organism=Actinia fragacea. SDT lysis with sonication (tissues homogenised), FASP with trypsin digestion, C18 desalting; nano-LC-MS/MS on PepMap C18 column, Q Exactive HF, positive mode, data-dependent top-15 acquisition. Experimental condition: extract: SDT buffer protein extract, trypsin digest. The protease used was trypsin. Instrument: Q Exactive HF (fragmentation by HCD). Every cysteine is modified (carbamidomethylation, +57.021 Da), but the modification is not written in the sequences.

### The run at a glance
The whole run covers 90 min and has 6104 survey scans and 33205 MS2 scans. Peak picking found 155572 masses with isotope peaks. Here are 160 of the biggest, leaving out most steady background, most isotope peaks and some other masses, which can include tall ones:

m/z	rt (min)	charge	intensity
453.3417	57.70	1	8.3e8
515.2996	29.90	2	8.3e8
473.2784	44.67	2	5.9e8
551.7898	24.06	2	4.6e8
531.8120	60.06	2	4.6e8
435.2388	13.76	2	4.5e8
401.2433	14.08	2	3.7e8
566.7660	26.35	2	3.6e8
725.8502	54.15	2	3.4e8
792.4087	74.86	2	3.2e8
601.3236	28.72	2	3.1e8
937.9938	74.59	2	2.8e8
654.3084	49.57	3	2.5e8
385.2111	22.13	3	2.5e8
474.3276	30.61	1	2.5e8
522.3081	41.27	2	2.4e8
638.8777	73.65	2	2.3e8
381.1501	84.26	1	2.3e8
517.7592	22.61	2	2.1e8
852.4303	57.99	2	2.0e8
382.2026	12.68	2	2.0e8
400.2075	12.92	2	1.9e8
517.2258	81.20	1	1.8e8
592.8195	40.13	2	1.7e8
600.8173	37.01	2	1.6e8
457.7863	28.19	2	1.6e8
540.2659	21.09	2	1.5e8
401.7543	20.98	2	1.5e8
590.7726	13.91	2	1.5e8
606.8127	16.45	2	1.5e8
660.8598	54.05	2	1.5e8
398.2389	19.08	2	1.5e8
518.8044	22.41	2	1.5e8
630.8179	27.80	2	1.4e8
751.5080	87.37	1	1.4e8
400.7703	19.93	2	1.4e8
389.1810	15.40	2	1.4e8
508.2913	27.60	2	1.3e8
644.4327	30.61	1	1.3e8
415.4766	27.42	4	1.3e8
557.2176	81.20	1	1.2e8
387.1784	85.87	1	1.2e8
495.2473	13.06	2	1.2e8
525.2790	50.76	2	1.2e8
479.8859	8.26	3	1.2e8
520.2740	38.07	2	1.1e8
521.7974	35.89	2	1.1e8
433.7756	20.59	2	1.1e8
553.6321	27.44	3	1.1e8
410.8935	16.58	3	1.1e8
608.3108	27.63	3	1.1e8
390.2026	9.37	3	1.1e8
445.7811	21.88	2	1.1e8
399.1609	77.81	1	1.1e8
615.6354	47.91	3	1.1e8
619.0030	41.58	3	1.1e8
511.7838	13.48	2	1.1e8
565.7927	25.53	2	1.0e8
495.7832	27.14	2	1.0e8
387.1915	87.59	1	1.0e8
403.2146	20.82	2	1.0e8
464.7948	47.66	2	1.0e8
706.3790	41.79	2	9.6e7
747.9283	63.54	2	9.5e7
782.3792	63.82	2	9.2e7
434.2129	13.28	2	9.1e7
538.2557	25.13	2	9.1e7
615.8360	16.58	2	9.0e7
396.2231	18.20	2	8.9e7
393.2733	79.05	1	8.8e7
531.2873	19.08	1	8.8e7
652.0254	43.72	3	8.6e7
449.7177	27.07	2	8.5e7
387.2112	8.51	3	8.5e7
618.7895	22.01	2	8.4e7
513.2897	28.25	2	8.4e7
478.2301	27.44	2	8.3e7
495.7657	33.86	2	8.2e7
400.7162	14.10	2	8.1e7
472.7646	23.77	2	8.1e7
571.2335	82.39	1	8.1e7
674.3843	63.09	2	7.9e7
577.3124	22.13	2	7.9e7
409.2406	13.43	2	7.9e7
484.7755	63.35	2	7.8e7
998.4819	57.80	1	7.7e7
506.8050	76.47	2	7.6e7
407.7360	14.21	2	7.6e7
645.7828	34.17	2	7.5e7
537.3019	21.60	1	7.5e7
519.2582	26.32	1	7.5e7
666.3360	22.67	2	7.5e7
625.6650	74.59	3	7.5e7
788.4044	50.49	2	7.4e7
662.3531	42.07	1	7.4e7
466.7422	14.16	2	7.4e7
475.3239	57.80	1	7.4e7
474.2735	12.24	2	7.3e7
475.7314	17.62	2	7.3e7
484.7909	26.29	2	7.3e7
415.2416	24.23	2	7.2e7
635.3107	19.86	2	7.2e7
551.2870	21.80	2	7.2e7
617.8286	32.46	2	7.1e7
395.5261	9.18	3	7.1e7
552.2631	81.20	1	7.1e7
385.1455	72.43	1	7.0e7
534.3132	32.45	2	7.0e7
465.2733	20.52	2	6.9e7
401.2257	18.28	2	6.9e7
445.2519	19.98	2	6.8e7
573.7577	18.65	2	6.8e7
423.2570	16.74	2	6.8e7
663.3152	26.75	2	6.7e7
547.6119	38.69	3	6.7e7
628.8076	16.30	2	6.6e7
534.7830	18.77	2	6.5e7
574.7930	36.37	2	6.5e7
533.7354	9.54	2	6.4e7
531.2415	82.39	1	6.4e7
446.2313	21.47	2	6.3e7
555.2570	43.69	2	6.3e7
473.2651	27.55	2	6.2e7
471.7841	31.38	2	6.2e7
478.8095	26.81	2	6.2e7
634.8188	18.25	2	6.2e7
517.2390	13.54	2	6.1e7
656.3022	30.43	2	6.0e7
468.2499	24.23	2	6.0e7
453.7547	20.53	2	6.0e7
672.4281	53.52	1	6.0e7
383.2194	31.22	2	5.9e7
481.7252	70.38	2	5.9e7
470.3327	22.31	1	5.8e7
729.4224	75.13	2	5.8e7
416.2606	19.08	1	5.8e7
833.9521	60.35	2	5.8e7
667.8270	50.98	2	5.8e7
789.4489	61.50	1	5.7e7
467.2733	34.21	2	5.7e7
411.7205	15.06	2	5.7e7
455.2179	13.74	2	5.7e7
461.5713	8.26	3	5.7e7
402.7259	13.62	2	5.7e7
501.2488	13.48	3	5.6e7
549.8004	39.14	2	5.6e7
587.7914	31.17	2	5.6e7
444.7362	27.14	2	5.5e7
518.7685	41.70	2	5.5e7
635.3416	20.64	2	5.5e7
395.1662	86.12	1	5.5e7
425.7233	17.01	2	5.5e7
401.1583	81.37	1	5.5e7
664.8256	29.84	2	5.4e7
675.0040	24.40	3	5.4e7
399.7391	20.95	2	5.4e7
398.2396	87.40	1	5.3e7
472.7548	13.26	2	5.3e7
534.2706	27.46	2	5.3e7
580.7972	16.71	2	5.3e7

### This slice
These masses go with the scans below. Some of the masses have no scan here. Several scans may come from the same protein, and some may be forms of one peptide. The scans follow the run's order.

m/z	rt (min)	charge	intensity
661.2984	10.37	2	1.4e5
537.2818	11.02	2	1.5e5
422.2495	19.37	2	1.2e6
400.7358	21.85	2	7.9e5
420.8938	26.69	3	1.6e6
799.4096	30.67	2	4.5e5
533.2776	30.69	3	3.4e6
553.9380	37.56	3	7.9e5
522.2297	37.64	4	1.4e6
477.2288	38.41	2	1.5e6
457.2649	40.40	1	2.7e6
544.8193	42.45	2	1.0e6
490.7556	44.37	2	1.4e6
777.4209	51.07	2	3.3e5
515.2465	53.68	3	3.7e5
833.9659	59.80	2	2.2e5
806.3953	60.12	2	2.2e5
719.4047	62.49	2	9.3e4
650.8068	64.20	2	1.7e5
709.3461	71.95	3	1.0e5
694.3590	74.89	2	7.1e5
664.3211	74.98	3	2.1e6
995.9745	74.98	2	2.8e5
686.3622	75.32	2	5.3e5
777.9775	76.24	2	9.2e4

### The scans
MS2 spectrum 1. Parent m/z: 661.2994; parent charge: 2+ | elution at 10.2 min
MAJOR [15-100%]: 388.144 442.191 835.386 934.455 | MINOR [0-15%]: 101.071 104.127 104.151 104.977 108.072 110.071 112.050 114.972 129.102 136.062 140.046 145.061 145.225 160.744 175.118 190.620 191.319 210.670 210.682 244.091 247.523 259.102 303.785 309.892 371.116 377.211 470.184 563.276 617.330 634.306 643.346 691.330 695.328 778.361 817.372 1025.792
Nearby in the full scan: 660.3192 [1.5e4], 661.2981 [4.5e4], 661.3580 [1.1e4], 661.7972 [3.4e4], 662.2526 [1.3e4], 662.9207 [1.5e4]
Call: SGNEVGSGAADTTR (99%)
Source protein: Uncharacterized protein LOC116306318 (LOC116306318, A0A6P8IYG6, Actinia tenebrosa)
Annotated peaks:
175.118: y1
377.211: y3
563.276: y5
634.306: y6
691.330: y7
778.361: y8
835.386: y9
934.455: y10
145.061: b2
259.102: b3
388.144: b4
817.372: y9-H2O
371.116: b4-NH3
470.184: b5-NH3
244.091: internal NE

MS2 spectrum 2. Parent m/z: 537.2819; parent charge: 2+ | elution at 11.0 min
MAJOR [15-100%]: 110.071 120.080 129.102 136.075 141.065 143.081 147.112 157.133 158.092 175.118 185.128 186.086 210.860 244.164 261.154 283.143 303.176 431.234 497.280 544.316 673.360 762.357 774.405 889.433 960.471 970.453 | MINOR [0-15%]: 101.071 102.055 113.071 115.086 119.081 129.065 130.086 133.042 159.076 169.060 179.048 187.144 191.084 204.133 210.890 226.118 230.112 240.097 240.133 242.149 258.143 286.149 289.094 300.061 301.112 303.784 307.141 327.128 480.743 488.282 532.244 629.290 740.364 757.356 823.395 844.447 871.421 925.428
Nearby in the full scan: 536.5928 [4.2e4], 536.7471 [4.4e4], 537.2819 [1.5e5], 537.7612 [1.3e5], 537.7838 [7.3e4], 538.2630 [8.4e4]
Call: LAGSEQNINK (90%)
Source protein: Coiled-coil domain-containing protein 63-like (LOC116296549, A0A6P8HYH2, Actinia tenebrosa)
Annotated peaks:
147.112: y1
261.154: y2
488.282: y4
889.433: y8
960.471: y9
480.743: y9 2+
185.128: b2
242.149: b3
129.102: y1-H2O
130.086: y1-NH3
871.421: y8-H2O
157.133: a2
101.071: imm Q
102.055: imm E
Likely interfering peptide: NADTEIQQR, 2+, precursor 537.76. Ions: y1 175.118, b2 186.086, b3 301.112, y2 303.176, y3 431.234, y4 544.316, y5 673.360, y6 774.405

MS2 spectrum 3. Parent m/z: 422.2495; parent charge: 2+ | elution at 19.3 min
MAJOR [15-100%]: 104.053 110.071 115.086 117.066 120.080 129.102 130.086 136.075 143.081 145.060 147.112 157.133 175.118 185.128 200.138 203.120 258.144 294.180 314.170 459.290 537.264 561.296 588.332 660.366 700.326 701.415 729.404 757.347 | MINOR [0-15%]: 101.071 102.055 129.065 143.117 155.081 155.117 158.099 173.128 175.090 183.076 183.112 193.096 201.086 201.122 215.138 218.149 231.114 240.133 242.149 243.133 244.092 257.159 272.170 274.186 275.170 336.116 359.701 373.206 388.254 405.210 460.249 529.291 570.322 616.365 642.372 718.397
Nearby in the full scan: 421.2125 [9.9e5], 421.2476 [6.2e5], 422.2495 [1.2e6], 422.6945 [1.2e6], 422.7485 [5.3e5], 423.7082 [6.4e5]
Call: AAIEALQK (99%)
Source protein: Coiled-coil domain-containing protein 63-like (LOC116296549, A0A6P8HYH2, Actinia tenebrosa)
Annotated peaks:
147.112: y1
275.170: y2
388.254: y3
459.290: y4
588.332: y5
701.415: y6
143.081: b2
129.102: y1-H2O
130.086: y1-NH3
257.159: y2-H2O
258.144: y2-NH3
570.322: y5-H2O
115.086: a2
314.170: internal AIE
101.071: imm Q
102.055: imm E

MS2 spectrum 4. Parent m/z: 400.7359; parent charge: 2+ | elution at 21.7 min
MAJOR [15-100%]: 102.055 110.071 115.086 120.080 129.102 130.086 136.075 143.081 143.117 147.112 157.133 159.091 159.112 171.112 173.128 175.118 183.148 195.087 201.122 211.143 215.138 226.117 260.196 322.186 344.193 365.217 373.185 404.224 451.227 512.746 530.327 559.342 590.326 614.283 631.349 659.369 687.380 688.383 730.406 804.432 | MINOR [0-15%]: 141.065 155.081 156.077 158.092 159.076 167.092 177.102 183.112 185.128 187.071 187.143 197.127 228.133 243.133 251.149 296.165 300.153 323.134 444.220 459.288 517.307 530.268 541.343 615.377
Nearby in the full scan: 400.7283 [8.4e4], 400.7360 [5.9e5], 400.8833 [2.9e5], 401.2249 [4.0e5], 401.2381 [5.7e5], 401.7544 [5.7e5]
Call: LPPQFAK (85%)
Source protein: SH3 domain-binding glutamic acid-rich-like protein 3 (LOC116303172, A0A6P8IQ09, Actinia tenebrosa)
Annotated peaks:
147.112: y1
365.217: y3
590.326: y5
687.380: y6
344.193: y6 2+
211.143: b2
129.102: y1-H2O
130.086: y1-NH3
201.122: y2-NH3
183.148: a2
373.185: internal PQF
444.220: internal PQFA
120.080: imm F

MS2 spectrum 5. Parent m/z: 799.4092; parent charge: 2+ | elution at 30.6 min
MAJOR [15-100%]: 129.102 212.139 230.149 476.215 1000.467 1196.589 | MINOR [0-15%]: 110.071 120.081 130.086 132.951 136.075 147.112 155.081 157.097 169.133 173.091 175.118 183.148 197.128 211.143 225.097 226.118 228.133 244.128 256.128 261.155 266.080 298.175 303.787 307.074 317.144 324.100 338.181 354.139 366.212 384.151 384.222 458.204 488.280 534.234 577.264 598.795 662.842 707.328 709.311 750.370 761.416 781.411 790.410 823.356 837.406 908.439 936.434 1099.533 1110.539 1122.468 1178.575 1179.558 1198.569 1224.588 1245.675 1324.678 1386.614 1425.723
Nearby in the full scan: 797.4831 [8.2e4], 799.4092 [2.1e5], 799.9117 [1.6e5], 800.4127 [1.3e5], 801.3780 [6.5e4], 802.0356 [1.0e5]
Call: ATTKPVYSFDNLNK (99%)
Source protein: ATP synthase subunit gamma (LOC116297776, A0A6P8IB12, Actinia tenebrosa)
Annotated peaks:
147.112: y1
261.155: y2
488.280: y4
750.370: y6
837.406: y7
1000.467: y8
1099.533: y9
1196.589: y10
598.795: y10 2+
1324.678: y11
662.842: y11 2+
1425.723: y12
173.091: b2
761.416: b7
1110.539: b10
1224.588: b11
129.102: y1-H2O
130.086: y1-NH3
244.128: y2-NH3
1178.575: y10-H2O
1179.558: y10-NH3
155.081: b2-H2O
256.128: b3-H2O
384.222: b4-H2O
790.410: parent-H2O 2+
169.133: internal PV-CO
197.128: internal PV
212.139: internal TK-H2O
228.133: internal NL
230.149: internal TK
709.311: internal PVYSFD
120.081: imm F
136.075: imm Y

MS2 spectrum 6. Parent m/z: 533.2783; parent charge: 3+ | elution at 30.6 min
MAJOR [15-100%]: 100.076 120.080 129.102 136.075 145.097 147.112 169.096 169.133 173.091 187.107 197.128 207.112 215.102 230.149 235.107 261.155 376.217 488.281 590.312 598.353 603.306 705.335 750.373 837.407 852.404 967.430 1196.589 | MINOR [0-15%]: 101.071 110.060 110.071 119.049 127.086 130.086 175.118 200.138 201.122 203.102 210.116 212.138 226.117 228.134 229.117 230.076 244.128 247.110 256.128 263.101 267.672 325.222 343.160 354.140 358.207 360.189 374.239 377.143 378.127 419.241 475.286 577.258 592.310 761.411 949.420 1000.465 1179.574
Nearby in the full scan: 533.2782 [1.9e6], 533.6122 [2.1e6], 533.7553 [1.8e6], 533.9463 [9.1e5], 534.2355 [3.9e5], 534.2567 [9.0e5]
The same neutral mass as scan 5, in a different charge state and at about the same time. Shared peaks include scan 5's b7, y1, y2, y4, y6, y7, y8 and y10.
Call: ATTKPVYSFDNLNK (99%)
Source protein: ATP synthase subunit gamma (LOC116297776, A0A6P8IB12, Actinia tenebrosa)
Annotated peaks:
147.112: y1
261.155: y2
374.239: y3
488.281: y4
603.306: y5
750.373: y6
837.407: y7
1000.465: y8
1196.589: y10
173.091: b2
598.353: b6
761.411: b7
129.102: y1-H2O
130.086: y1-NH3
244.128: y2-NH3
256.128: b3-H2O
145.097: a2
169.133: internal PV-CO
197.128: internal PV
200.138: internal NL-CO
203.102: internal TT
207.112: internal SF-CO
212.138: internal TK-H2O
228.134: internal NL
230.076: internal DN
230.149: internal TK
235.107: internal SF
263.101: internal FD
325.222: internal KPV
343.160: internal DNL
360.189: internal PVY
377.143: internal FDN
120.080: imm F
136.075: imm Y

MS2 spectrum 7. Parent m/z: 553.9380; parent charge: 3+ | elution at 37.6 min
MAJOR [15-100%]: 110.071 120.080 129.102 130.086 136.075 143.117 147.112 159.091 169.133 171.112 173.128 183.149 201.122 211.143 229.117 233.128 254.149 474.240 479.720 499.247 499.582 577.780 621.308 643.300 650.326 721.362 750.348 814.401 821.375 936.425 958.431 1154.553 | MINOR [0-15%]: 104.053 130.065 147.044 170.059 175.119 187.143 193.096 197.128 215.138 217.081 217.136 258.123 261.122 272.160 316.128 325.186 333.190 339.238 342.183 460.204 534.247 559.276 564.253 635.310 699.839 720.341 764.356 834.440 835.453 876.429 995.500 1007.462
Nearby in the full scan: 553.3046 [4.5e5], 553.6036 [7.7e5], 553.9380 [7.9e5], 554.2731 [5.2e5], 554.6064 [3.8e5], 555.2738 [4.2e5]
Call: YPIMPVHGEGSASWK isolated at M+1 (99%)
Source protein: Uncharacterized protein LOC116306318 (LOC116306318, A0A6P8IYG6, Actinia tenebrosa)
Annotated peaks:
147.112: y1
333.190: y2
635.310: y6
764.356: y7
821.375: y8
958.431: y9
479.720: y9 2+
1154.553: y11
577.780: y11 2+
643.300: y12 2+
699.839: y13 2+
499.247: y14 3+
261.122: b2
129.102: y1-H2O
130.086: y1-NH3
233.128: a2
169.133: internal PV-CO
183.149: internal PI-CO
197.128: internal PV
211.143: internal PI
342.183: internal PIM
104.053: imm M
110.071: imm H
136.075: imm Y
159.091: imm W
499.582: y14 3+ isotope

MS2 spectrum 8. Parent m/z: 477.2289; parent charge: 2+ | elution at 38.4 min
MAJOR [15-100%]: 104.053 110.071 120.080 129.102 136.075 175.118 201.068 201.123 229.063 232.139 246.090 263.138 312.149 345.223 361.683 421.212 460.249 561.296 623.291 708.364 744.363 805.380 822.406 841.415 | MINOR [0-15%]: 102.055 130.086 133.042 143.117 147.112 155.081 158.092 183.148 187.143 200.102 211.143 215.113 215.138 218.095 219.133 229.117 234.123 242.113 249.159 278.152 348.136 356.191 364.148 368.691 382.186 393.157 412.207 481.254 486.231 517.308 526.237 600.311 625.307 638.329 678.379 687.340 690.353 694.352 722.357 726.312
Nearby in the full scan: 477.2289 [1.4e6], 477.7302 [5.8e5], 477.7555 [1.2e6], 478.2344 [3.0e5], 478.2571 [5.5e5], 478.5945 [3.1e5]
Call: MNFTDIGR (99%)
Source protein: ATP synthase subunit gamma (LOC116297776, A0A6P8IB12, Actinia tenebrosa)
Annotated peaks:
175.118: y1
232.139: y2
345.223: y3
460.249: y4
561.296: y5
708.364: y6
822.406: y7
246.090: b2
393.157: b3
158.092: y1-NH3
215.113: y2-NH3
690.353: y6-H2O
805.380: y7-NH3
229.063: b2-NH3
218.095: a2
201.123: internal DI-CO
229.117: internal DI
364.148: internal FTD
104.053: imm M
120.080: imm F

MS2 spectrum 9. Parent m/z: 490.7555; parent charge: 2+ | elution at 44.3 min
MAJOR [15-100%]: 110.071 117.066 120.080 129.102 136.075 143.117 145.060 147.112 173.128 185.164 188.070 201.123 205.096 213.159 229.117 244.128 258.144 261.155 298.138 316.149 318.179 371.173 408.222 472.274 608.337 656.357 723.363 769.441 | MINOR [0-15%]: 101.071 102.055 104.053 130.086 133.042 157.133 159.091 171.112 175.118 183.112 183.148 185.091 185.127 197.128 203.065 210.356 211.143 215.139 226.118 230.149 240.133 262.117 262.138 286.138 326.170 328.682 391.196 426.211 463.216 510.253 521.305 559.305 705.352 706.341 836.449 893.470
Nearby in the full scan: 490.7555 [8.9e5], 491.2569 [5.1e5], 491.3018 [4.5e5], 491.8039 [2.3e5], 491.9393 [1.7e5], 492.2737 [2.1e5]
Call: SGIDSLFNK (99%)
Source protein: Coiled-coil domain-containing protein 63-like (LOC116296549, A0A6P8HYH2, Actinia tenebrosa)
Annotated peaks:
147.112: y1
261.155: y2
408.222: y3
521.305: y4
608.337: y5
723.363: y6
836.449: y7
893.470: y8
145.060: b2
258.144: b3
129.102: y1-H2O
130.086: y1-NH3
244.128: y2-NH3
391.196: y3-NH3
705.352: y6-H2O
706.341: y6-NH3
240.133: b3-H2O
117.066: a2
230.149: a3
286.138: internal GID
298.138: internal IDS-H2O
316.149: internal IDS
463.216: internal DSLF
120.080: imm F

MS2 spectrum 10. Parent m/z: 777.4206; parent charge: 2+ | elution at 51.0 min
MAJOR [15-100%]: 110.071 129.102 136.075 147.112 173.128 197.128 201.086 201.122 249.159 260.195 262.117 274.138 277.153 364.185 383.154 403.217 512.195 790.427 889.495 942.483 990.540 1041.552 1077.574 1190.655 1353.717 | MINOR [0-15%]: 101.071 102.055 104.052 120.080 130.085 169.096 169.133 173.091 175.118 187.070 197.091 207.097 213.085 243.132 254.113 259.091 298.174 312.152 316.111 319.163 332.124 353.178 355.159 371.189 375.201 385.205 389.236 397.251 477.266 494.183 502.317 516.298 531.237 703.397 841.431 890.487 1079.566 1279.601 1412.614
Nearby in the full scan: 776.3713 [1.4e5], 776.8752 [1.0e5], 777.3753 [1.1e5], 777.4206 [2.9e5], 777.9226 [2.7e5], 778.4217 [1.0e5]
Call: TVYISTVSSNLELK (99%)
Source protein: SH3 domain-binding glutamic acid-rich-like protein 3 (LOC116303172, A0A6P8IQ09, Actinia tenebrosa)
Annotated peaks:
147.112: y1
260.195: y2
389.236: y3
502.317: y4
703.397: y6
790.427: y7
889.495: y8
990.540: y9
1077.574: y10
1190.655: y11
1353.717: y12
201.122: b2
364.185: b3
477.266: b4
129.102: y1-H2O
130.085: y1-NH3
173.128: a2
243.132: internal LE
249.159: internal YI-CO
274.138: internal VSS
277.153: internal YI
102.055: imm E
136.075: imm Y

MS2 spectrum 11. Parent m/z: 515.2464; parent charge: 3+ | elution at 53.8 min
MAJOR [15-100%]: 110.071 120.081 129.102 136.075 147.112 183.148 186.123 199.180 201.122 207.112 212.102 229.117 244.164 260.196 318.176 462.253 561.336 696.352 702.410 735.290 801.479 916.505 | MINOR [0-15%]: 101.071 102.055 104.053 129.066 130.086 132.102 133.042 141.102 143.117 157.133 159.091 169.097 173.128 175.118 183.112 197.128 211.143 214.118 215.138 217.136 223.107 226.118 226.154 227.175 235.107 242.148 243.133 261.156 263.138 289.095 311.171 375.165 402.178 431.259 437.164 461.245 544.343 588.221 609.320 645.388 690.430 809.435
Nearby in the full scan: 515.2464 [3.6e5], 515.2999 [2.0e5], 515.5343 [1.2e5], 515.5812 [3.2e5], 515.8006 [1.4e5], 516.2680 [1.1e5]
Call: DKDGDGFISFSDLK (99%)
Source protein: Calmodulin-like isoform X1 (LOC116309065, A0A6P8J5S5, Actinia tenebrosa)
Annotated peaks:
147.112: y1
260.196: y2
462.253: y4
609.320: y5
696.352: y6
809.435: y7
588.221: b6
735.290: b7
129.102: y1-H2O
130.086: y1-NH3
226.118: b2-H2O
437.164: internal SFSD
120.081: imm F

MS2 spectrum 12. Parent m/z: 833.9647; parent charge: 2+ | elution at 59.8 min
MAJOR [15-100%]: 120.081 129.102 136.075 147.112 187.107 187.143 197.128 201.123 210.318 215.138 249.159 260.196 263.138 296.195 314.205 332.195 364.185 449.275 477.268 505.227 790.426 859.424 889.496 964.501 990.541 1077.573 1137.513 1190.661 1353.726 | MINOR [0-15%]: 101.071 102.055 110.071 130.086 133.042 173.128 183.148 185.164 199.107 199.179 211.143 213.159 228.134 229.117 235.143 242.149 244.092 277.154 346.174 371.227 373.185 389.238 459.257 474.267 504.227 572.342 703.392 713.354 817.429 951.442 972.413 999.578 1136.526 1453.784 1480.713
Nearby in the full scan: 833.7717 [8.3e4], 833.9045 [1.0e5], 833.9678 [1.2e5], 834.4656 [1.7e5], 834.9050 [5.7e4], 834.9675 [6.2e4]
Relative to scan 10, this peptide measures about 113.09 Da heavier. Shared peaks include scan 10's y3, y6, y7, y8, y9, y10, y11 and y12. Shifted by that mass: that scan's b2 to 314.205 (b3 here), b3 to 477.268 (b4 here).
Call: ITVYISTVSSNLELK (99%)
Source protein: SH3 domain-binding glutamic acid-rich-like protein 3 (LOC116303172, A0A6P8IQ09, Actinia tenebrosa)
Annotated peaks:
147.112: y1
260.196: y2
389.238: y3
703.392: y6
790.426: y7
889.496: y8
990.541: y9
1077.573: y10
1190.661: y11
1353.726: y12
215.138: b2
314.205: b3
477.268: b4
129.102: y1-H2O
130.086: y1-NH3
371.227: y3-H2O
197.128: b2-H2O
296.195: b3-H2O
459.257: b4-H2O
572.342: b5-H2O
187.143: a2
449.275: a4
173.128: internal TV-CO
187.107: internal VS
201.123: internal TV
228.134: internal NL
235.143: internal VY-CO
249.159: internal YI-CO
263.138: internal VY
277.154: internal YI
346.174: internal TVY-H2O
364.185: internal TVY
102.055: imm E
136.075: imm Y

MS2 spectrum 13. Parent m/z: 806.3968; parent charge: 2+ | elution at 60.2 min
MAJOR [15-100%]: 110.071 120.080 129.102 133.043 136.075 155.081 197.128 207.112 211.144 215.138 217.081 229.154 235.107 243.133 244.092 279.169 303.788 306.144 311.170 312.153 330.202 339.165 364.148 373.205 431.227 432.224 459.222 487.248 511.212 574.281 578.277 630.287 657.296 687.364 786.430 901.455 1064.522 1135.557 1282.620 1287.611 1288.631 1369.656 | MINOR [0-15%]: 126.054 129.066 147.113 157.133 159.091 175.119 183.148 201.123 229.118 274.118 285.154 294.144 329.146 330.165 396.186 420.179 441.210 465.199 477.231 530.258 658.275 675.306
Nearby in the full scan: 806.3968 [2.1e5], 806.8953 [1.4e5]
Call: EISFAYDVLSNPEK (99%)
Source protein: DnaJ homolog subfamily A member 2-like (LOC116301870, A0A6P8IJI2, Actinia tenebrosa)
Annotated peaks:
147.113: y1
373.205: y3
487.248: y4
574.281: y5
687.364: y6
786.430: y7
901.455: y8
1064.522: y9
1135.557: y10
1282.620: y11
1369.656: y12
243.133: b2
330.165: b3
477.231: b4
129.102: y1-H2O
312.153: b3-H2O
459.222: b4-H2O
530.258: b5-H2O
215.138: a2
201.123: internal IS
207.112: internal SF-CO
235.107: internal SF
306.144: internal SFA
120.080: imm F
136.075: imm Y

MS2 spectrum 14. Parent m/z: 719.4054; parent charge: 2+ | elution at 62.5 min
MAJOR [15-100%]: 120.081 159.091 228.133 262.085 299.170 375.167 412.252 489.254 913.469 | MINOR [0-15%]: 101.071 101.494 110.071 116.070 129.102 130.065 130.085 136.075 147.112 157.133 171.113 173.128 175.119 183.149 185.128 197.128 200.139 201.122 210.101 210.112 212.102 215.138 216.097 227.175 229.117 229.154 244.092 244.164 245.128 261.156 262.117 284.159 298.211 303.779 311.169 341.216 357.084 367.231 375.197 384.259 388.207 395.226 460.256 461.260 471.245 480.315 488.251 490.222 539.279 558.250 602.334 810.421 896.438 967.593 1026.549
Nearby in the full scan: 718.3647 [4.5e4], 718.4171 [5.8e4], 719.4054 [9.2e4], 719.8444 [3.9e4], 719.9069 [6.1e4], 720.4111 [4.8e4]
Call: ALNLLPNVLDGGNK (99%)
Source protein: DNA mismatch repair protein MSH2 (LOC116286300, A0A6P8GZU7, Actinia tenebrosa)
Annotated peaks:
147.112: y1
261.156: y2
375.197: y4
490.222: y5
913.469: y9
1026.549: y10
185.128: b2
299.170: b3
412.252: b4
129.102: y1-H2O
130.085: y1-NH3
896.438: y9-NH3
395.226: b4-NH3
157.133: a2
384.259: a4
311.169: internal PNV
341.216: internal LNL
539.279: internal PNVLD

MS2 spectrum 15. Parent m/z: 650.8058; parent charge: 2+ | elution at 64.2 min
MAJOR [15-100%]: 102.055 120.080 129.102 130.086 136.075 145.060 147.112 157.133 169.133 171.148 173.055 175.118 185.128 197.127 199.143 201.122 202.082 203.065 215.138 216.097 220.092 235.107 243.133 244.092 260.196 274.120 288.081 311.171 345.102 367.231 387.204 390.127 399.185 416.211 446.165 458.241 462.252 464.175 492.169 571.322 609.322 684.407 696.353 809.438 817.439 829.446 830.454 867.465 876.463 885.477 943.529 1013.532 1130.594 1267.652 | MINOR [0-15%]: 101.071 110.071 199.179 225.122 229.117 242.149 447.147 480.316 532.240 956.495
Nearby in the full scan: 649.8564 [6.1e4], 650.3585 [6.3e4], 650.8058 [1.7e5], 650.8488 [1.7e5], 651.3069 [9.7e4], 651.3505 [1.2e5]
Compared with scan 11, the neutral mass is about 243.12 Da lighter. Shared peaks include that scan's y1, y2, y4, y5, y6 and y7. Moved by the same mass: that scan's b6 to 345.102 (b4 here), b7 to 492.169 (b5 here).
Call: DGDGFISFSDLK (99%)
Source protein: Calmodulin-like isoform X1 (LOC116309065, A0A6P8J5S5, Actinia tenebrosa)
Annotated peaks:
147.112: y1
260.196: y2
462.252: y4
609.322: y5
696.353: y6
809.438: y7
956.495: y8
1013.532: y9
173.055: b2
288.081: b3
345.102: b4
492.169: b5
129.102: y1-H2O
130.086: y1-NH3
145.060: a2
464.175: a5
120.080: imm F

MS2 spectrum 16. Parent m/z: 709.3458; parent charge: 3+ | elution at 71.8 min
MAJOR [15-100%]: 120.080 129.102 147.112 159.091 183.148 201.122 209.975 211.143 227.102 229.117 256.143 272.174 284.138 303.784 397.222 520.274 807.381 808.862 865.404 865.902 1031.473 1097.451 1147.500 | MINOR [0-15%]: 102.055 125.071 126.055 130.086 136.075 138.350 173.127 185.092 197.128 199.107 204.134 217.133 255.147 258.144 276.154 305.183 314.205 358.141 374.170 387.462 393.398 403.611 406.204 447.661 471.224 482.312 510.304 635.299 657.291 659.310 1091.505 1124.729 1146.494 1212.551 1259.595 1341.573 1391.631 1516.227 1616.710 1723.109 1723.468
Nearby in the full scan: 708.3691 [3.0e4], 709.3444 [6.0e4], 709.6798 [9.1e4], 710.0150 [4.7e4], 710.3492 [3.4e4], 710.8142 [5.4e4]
Call: LPWIPEMIDSHATDPFEK (99%)
Source protein: Alpha-aminoadipic semialdehyde synthase, mitochondrial-like (LOC116286530, A0A6P8GZJ6, Actinia tenebrosa)
Annotated peaks:
147.112: y1
276.154: y2
520.274: y4
635.299: y5
807.381: y7
1031.473: y9
1146.494: y10
1259.595: y11
1616.710: y14
808.862: y14 2+
865.404: y15 2+
211.143: b2
397.222: b3
510.304: b4
129.102: y1-H2O
130.086: y1-NH3
258.144: y2-H2O
183.148: a2
482.312: a4
199.107: internal PE-CO
201.122: internal ID-CO
227.102: internal PE
229.117: internal ID
256.143: internal PW-CO
284.138: internal PW
358.141: internal PEM
374.170: internal EMI
471.224: internal IPEM
102.055: imm E
120.080: imm F
159.091: imm W
865.902: y15 2+ isotope

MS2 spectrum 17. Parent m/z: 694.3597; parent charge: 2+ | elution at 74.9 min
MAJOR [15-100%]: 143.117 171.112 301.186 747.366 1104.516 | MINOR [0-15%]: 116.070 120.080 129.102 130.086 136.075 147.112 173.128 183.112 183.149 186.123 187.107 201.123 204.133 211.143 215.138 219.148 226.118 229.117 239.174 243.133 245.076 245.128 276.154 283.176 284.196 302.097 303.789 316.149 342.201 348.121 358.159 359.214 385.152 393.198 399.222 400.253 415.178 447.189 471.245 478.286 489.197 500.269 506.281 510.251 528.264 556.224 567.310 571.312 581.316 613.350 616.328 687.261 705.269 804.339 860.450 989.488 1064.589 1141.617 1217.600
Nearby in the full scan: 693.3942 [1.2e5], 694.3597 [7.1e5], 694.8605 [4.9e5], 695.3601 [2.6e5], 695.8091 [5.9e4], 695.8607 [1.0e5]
Call: GLLDELM(ox)GEIPGK (95%)
Source protein: a variant or close relative of Uncharacterized protein LOC116306318 (LOC116306318, A0A6P8IYG6, Actinia tenebrosa)
Annotated peaks:
147.112: y1
204.133: y2
301.186: y3
747.366: y7
860.450: y8
989.488: y9
1104.516: y10
1217.600: y11
171.112: b2
284.196: b3
399.222: b4
528.264: b5
129.102: y1-H2O
130.086: y1-NH3
186.123: y2-H2O
187.107: y2-NH3
283.176: y3-H2O
510.251: b5-H2O
143.117: a2
500.269: a5
183.149: internal IP-CO
201.123: internal LD-CO
211.143: internal IP
215.138: internal EL-CO
229.117: internal LD
243.133: internal EL
245.076: internal DE
342.201: internal LLD
358.159: internal LDE
447.189: internal ELM(ox)G
471.245: internal LLDE

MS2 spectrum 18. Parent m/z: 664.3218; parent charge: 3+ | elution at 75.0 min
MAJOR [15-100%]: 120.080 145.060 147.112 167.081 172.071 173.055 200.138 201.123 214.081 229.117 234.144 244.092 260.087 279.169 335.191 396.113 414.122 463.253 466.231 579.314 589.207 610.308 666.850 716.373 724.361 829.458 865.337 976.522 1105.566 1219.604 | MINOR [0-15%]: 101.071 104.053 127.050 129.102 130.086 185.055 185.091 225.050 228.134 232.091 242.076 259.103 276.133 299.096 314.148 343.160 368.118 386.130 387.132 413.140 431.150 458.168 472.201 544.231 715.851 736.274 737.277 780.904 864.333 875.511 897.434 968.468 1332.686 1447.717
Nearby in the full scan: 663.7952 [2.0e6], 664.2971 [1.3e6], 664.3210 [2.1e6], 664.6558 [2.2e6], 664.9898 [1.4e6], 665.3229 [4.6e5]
Call: DGSGNIDLNEFLHLMTSK (99%)
Source protein: Calmodulin-like isoform X1 (LOC116309065, A0A6P8J5S5, Actinia tenebrosa)
Annotated peaks:
147.112: y1
234.144: y2
335.191: y3
466.231: y4
579.314: y5
716.373: y6
829.458: y7
976.522: y8
1105.566: y9
1219.604: y10
610.308: y10 2+
1332.686: y11
666.850: y11 2+
1447.717: y12
724.361: y12 2+
780.904: y13 2+
173.055: b2
260.087: b3
431.150: b5
544.231: b6
129.102: y1-H2O
130.086: y1-NH3
715.851: y12-NH3 2+
242.076: b3-H2O
299.096: b4-H2O
413.140: b5-H2O
414.122: b5-NH3
145.060: a2
232.091: a3
172.071: internal GN
200.138: internal NI-CO
201.123: internal ID-CO
228.134: internal NI
229.117: internal ID
244.092: internal NE
259.103: internal SGN
343.160: internal NID
472.201: internal DLNE
104.053: imm M
120.080: imm F

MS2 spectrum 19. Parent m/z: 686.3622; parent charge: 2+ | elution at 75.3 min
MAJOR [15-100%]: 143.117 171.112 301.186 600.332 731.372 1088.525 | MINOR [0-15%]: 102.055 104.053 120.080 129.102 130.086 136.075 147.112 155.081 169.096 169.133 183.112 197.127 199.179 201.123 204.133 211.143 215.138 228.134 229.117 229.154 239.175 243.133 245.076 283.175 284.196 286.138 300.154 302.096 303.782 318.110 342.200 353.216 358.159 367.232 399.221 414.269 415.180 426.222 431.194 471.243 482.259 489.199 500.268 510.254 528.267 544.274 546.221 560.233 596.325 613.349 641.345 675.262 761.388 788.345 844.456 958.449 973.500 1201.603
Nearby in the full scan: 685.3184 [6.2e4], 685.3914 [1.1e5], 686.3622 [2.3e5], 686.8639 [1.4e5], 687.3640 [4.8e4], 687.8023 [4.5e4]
Against scan 17, this peptide measures about 15.99 Da lighter. Recurring here: that scan's b2, b3, b4, b5, y1, y2 and y3. Moved by the same mass: that scan's y7 to 731.372, y8 to 844.456, y9 to 973.500, y10 to 1088.525, y11 to 1201.603.
Call: GLLDELMGEIPGK (99%)
Source protein: a variant or close relative of Uncharacterized protein LOC116306318 (LOC116306318, A0A6P8IYG6, Actinia tenebrosa)
Annotated peaks:
147.112: y1
204.133: y2
301.186: y3
414.269: y4
600.332: y6
731.372: y7
844.456: y8
973.500: y9
1088.525: y10
1201.603: y11
171.112: b2
284.196: b3
399.221: b4
528.267: b5
641.345: b6
958.449: b9
129.102: y1-H2O
130.086: y1-NH3
283.175: y3-H2O
510.254: b5-H2O
143.117: a2
500.268: a5
613.349: a6
155.081: internal PG
201.123: internal LD-CO
211.143: internal IP
215.138: internal EL-CO
229.117: internal LD
243.133: internal EL
245.076: internal DE
300.154: internal GEI
318.110: internal MGE
342.200: internal LLD
358.159: internal LDE
431.194: internal ELMG
471.243: internal LLDE
489.199: internal DELM
102.055: imm E
104.053: imm M

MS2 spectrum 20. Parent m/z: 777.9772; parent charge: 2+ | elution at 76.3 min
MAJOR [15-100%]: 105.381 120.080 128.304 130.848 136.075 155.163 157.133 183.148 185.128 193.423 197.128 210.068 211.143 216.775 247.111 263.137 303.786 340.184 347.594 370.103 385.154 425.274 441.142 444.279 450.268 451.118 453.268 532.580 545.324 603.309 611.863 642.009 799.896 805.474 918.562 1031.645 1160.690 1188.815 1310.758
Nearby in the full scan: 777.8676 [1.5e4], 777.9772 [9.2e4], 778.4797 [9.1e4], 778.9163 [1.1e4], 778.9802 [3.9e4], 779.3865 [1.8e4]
Call: AIPLEIIFLTPLSK (99%)
Source protein: Uncharacterized protein LOC116306318 (LOC116306318, A0A6P8IYG6, Actinia tenebrosa)
Annotated peaks:
444.279: y4
545.324: y5
805.474: y7
918.562: y8
1031.645: y9
1160.690: y10
185.128: b2
157.133: a2
340.184: internal PLE
425.274: internal LTPL
453.268: internal IPLE
120.080: imm F

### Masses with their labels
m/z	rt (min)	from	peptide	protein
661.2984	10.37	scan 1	SGNEVGSGAADTTR	Uncharacterized protein LOC116306318 (A0A6P8IYG6)
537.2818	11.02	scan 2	LAGSEQNINK	Coiled-coil domain-containing protein 63-like (A0A6P8HYH2)
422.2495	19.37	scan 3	AAIEALQK	Coiled-coil domain-containing protein 63-like (A0A6P8HYH2)
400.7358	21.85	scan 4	LPPQFAK	SH3 domain-binding glutamic acid-rich-like protein 3 (A0A6P8IQ09)
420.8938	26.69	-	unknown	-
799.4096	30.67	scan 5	ATTKPVYSFDNLNK	ATP synthase subunit gamma (A0A6P8IB12)
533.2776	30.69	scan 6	ATTKPVYSFDNLNK	ATP synthase subunit gamma (A0A6P8IB12)
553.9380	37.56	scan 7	YPIMPVHGEGSASWK isolated at M+1	Uncharacterized protein LOC116306318 (A0A6P8IYG6)
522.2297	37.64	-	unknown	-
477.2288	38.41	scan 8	MNFTDIGR	ATP synthase subunit gamma (A0A6P8IB12)
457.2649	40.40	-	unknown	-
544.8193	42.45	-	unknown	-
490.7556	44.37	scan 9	SGIDSLFNK	Coiled-coil domain-containing protein 63-like (A0A6P8HYH2)
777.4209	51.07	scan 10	TVYISTVSSNLELK	SH3 domain-binding glutamic acid-rich-like protein 3 (A0A6P8IQ09)
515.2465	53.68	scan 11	DKDGDGFISFSDLK	Calmodulin-like isoform X1 (A0A6P8J5S5)
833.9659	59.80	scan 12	ITVYISTVSSNLELK	SH3 domain-binding glutamic acid-rich-like protein 3 (A0A6P8IQ09)
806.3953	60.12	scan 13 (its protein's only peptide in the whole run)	EISFAYDVLSNPEK	DnaJ homolog subfamily A member 2-like (A0A6P8IJI2) (rests on one peptide)
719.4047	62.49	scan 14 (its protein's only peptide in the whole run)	ALNLLPNVLDGGNK	DNA mismatch repair protein MSH2 (A0A6P8GZU7) (rests on one peptide)
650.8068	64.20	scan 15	DGDGFISFSDLK	Calmodulin-like isoform X1 (A0A6P8J5S5)
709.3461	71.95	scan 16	LPWIPEMIDSHATDPFEK	Alpha-aminoadipic semialdehyde synthase, mitochondrial-like (A0A6P8GZJ6)
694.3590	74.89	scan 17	GLLDELM(ox)GEIPGK	a variant or close relative of Uncharacterized protein LOC116306318 (A0A6P8IYG6)
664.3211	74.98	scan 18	DGSGNIDLNEFLHLMTSK	Calmodulin-like isoform X1 (A0A6P8J5S5)
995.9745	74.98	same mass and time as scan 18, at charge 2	DGSGNIDLNEFLHLMTSK	Calmodulin-like isoform X1 (A0A6P8J5S5)
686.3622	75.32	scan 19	GLLDELMGEIPGK	a variant or close relative of Uncharacterized protein LOC116306318 (A0A6P8IYG6)
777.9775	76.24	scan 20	AIPLEIIFLTPLSK	Uncharacterized protein LOC116306318 (A0A6P8IYG6)

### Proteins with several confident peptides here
- Scans 1, 7, 17, 19 and 20: 4 peptides of Uncharacterized protein LOC116306318 (LOC116306318, A0A6P8IYG6, Actinia tenebrosa) or of its close relatives.
- Scans 2, 3 and 9: 3 peptides of Coiled-coil domain-containing protein 63-like (LOC116296549, A0A6P8HYH2, Actinia tenebrosa). These scans cover residues 54-61, 72-81 and 407-415 of its 556 residues.
- Scans 4, 10 and 12: 3 peptides of SH3 domain-binding glutamic acid-rich-like protein 3 (LOC116303172, A0A6P8IQ09, Actinia tenebrosa). These scans cover residues 4-18 and 62-68 of its 94 residues.
- Scans 5, 6 and 8: 2 peptides of ATP synthase subunit gamma (LOC116297776, A0A6P8IB12, Actinia tenebrosa). These scans cover residues 148-155 and 195-208 of its 296 residues.
- Scans 11, 15 and 18: 3 peptides of Calmodulin-like isoform X1 (LOC116309065, A0A6P8J5S5, Actinia tenebrosa). These scans cover residues 96-113 and 129-142 of its 185 residues.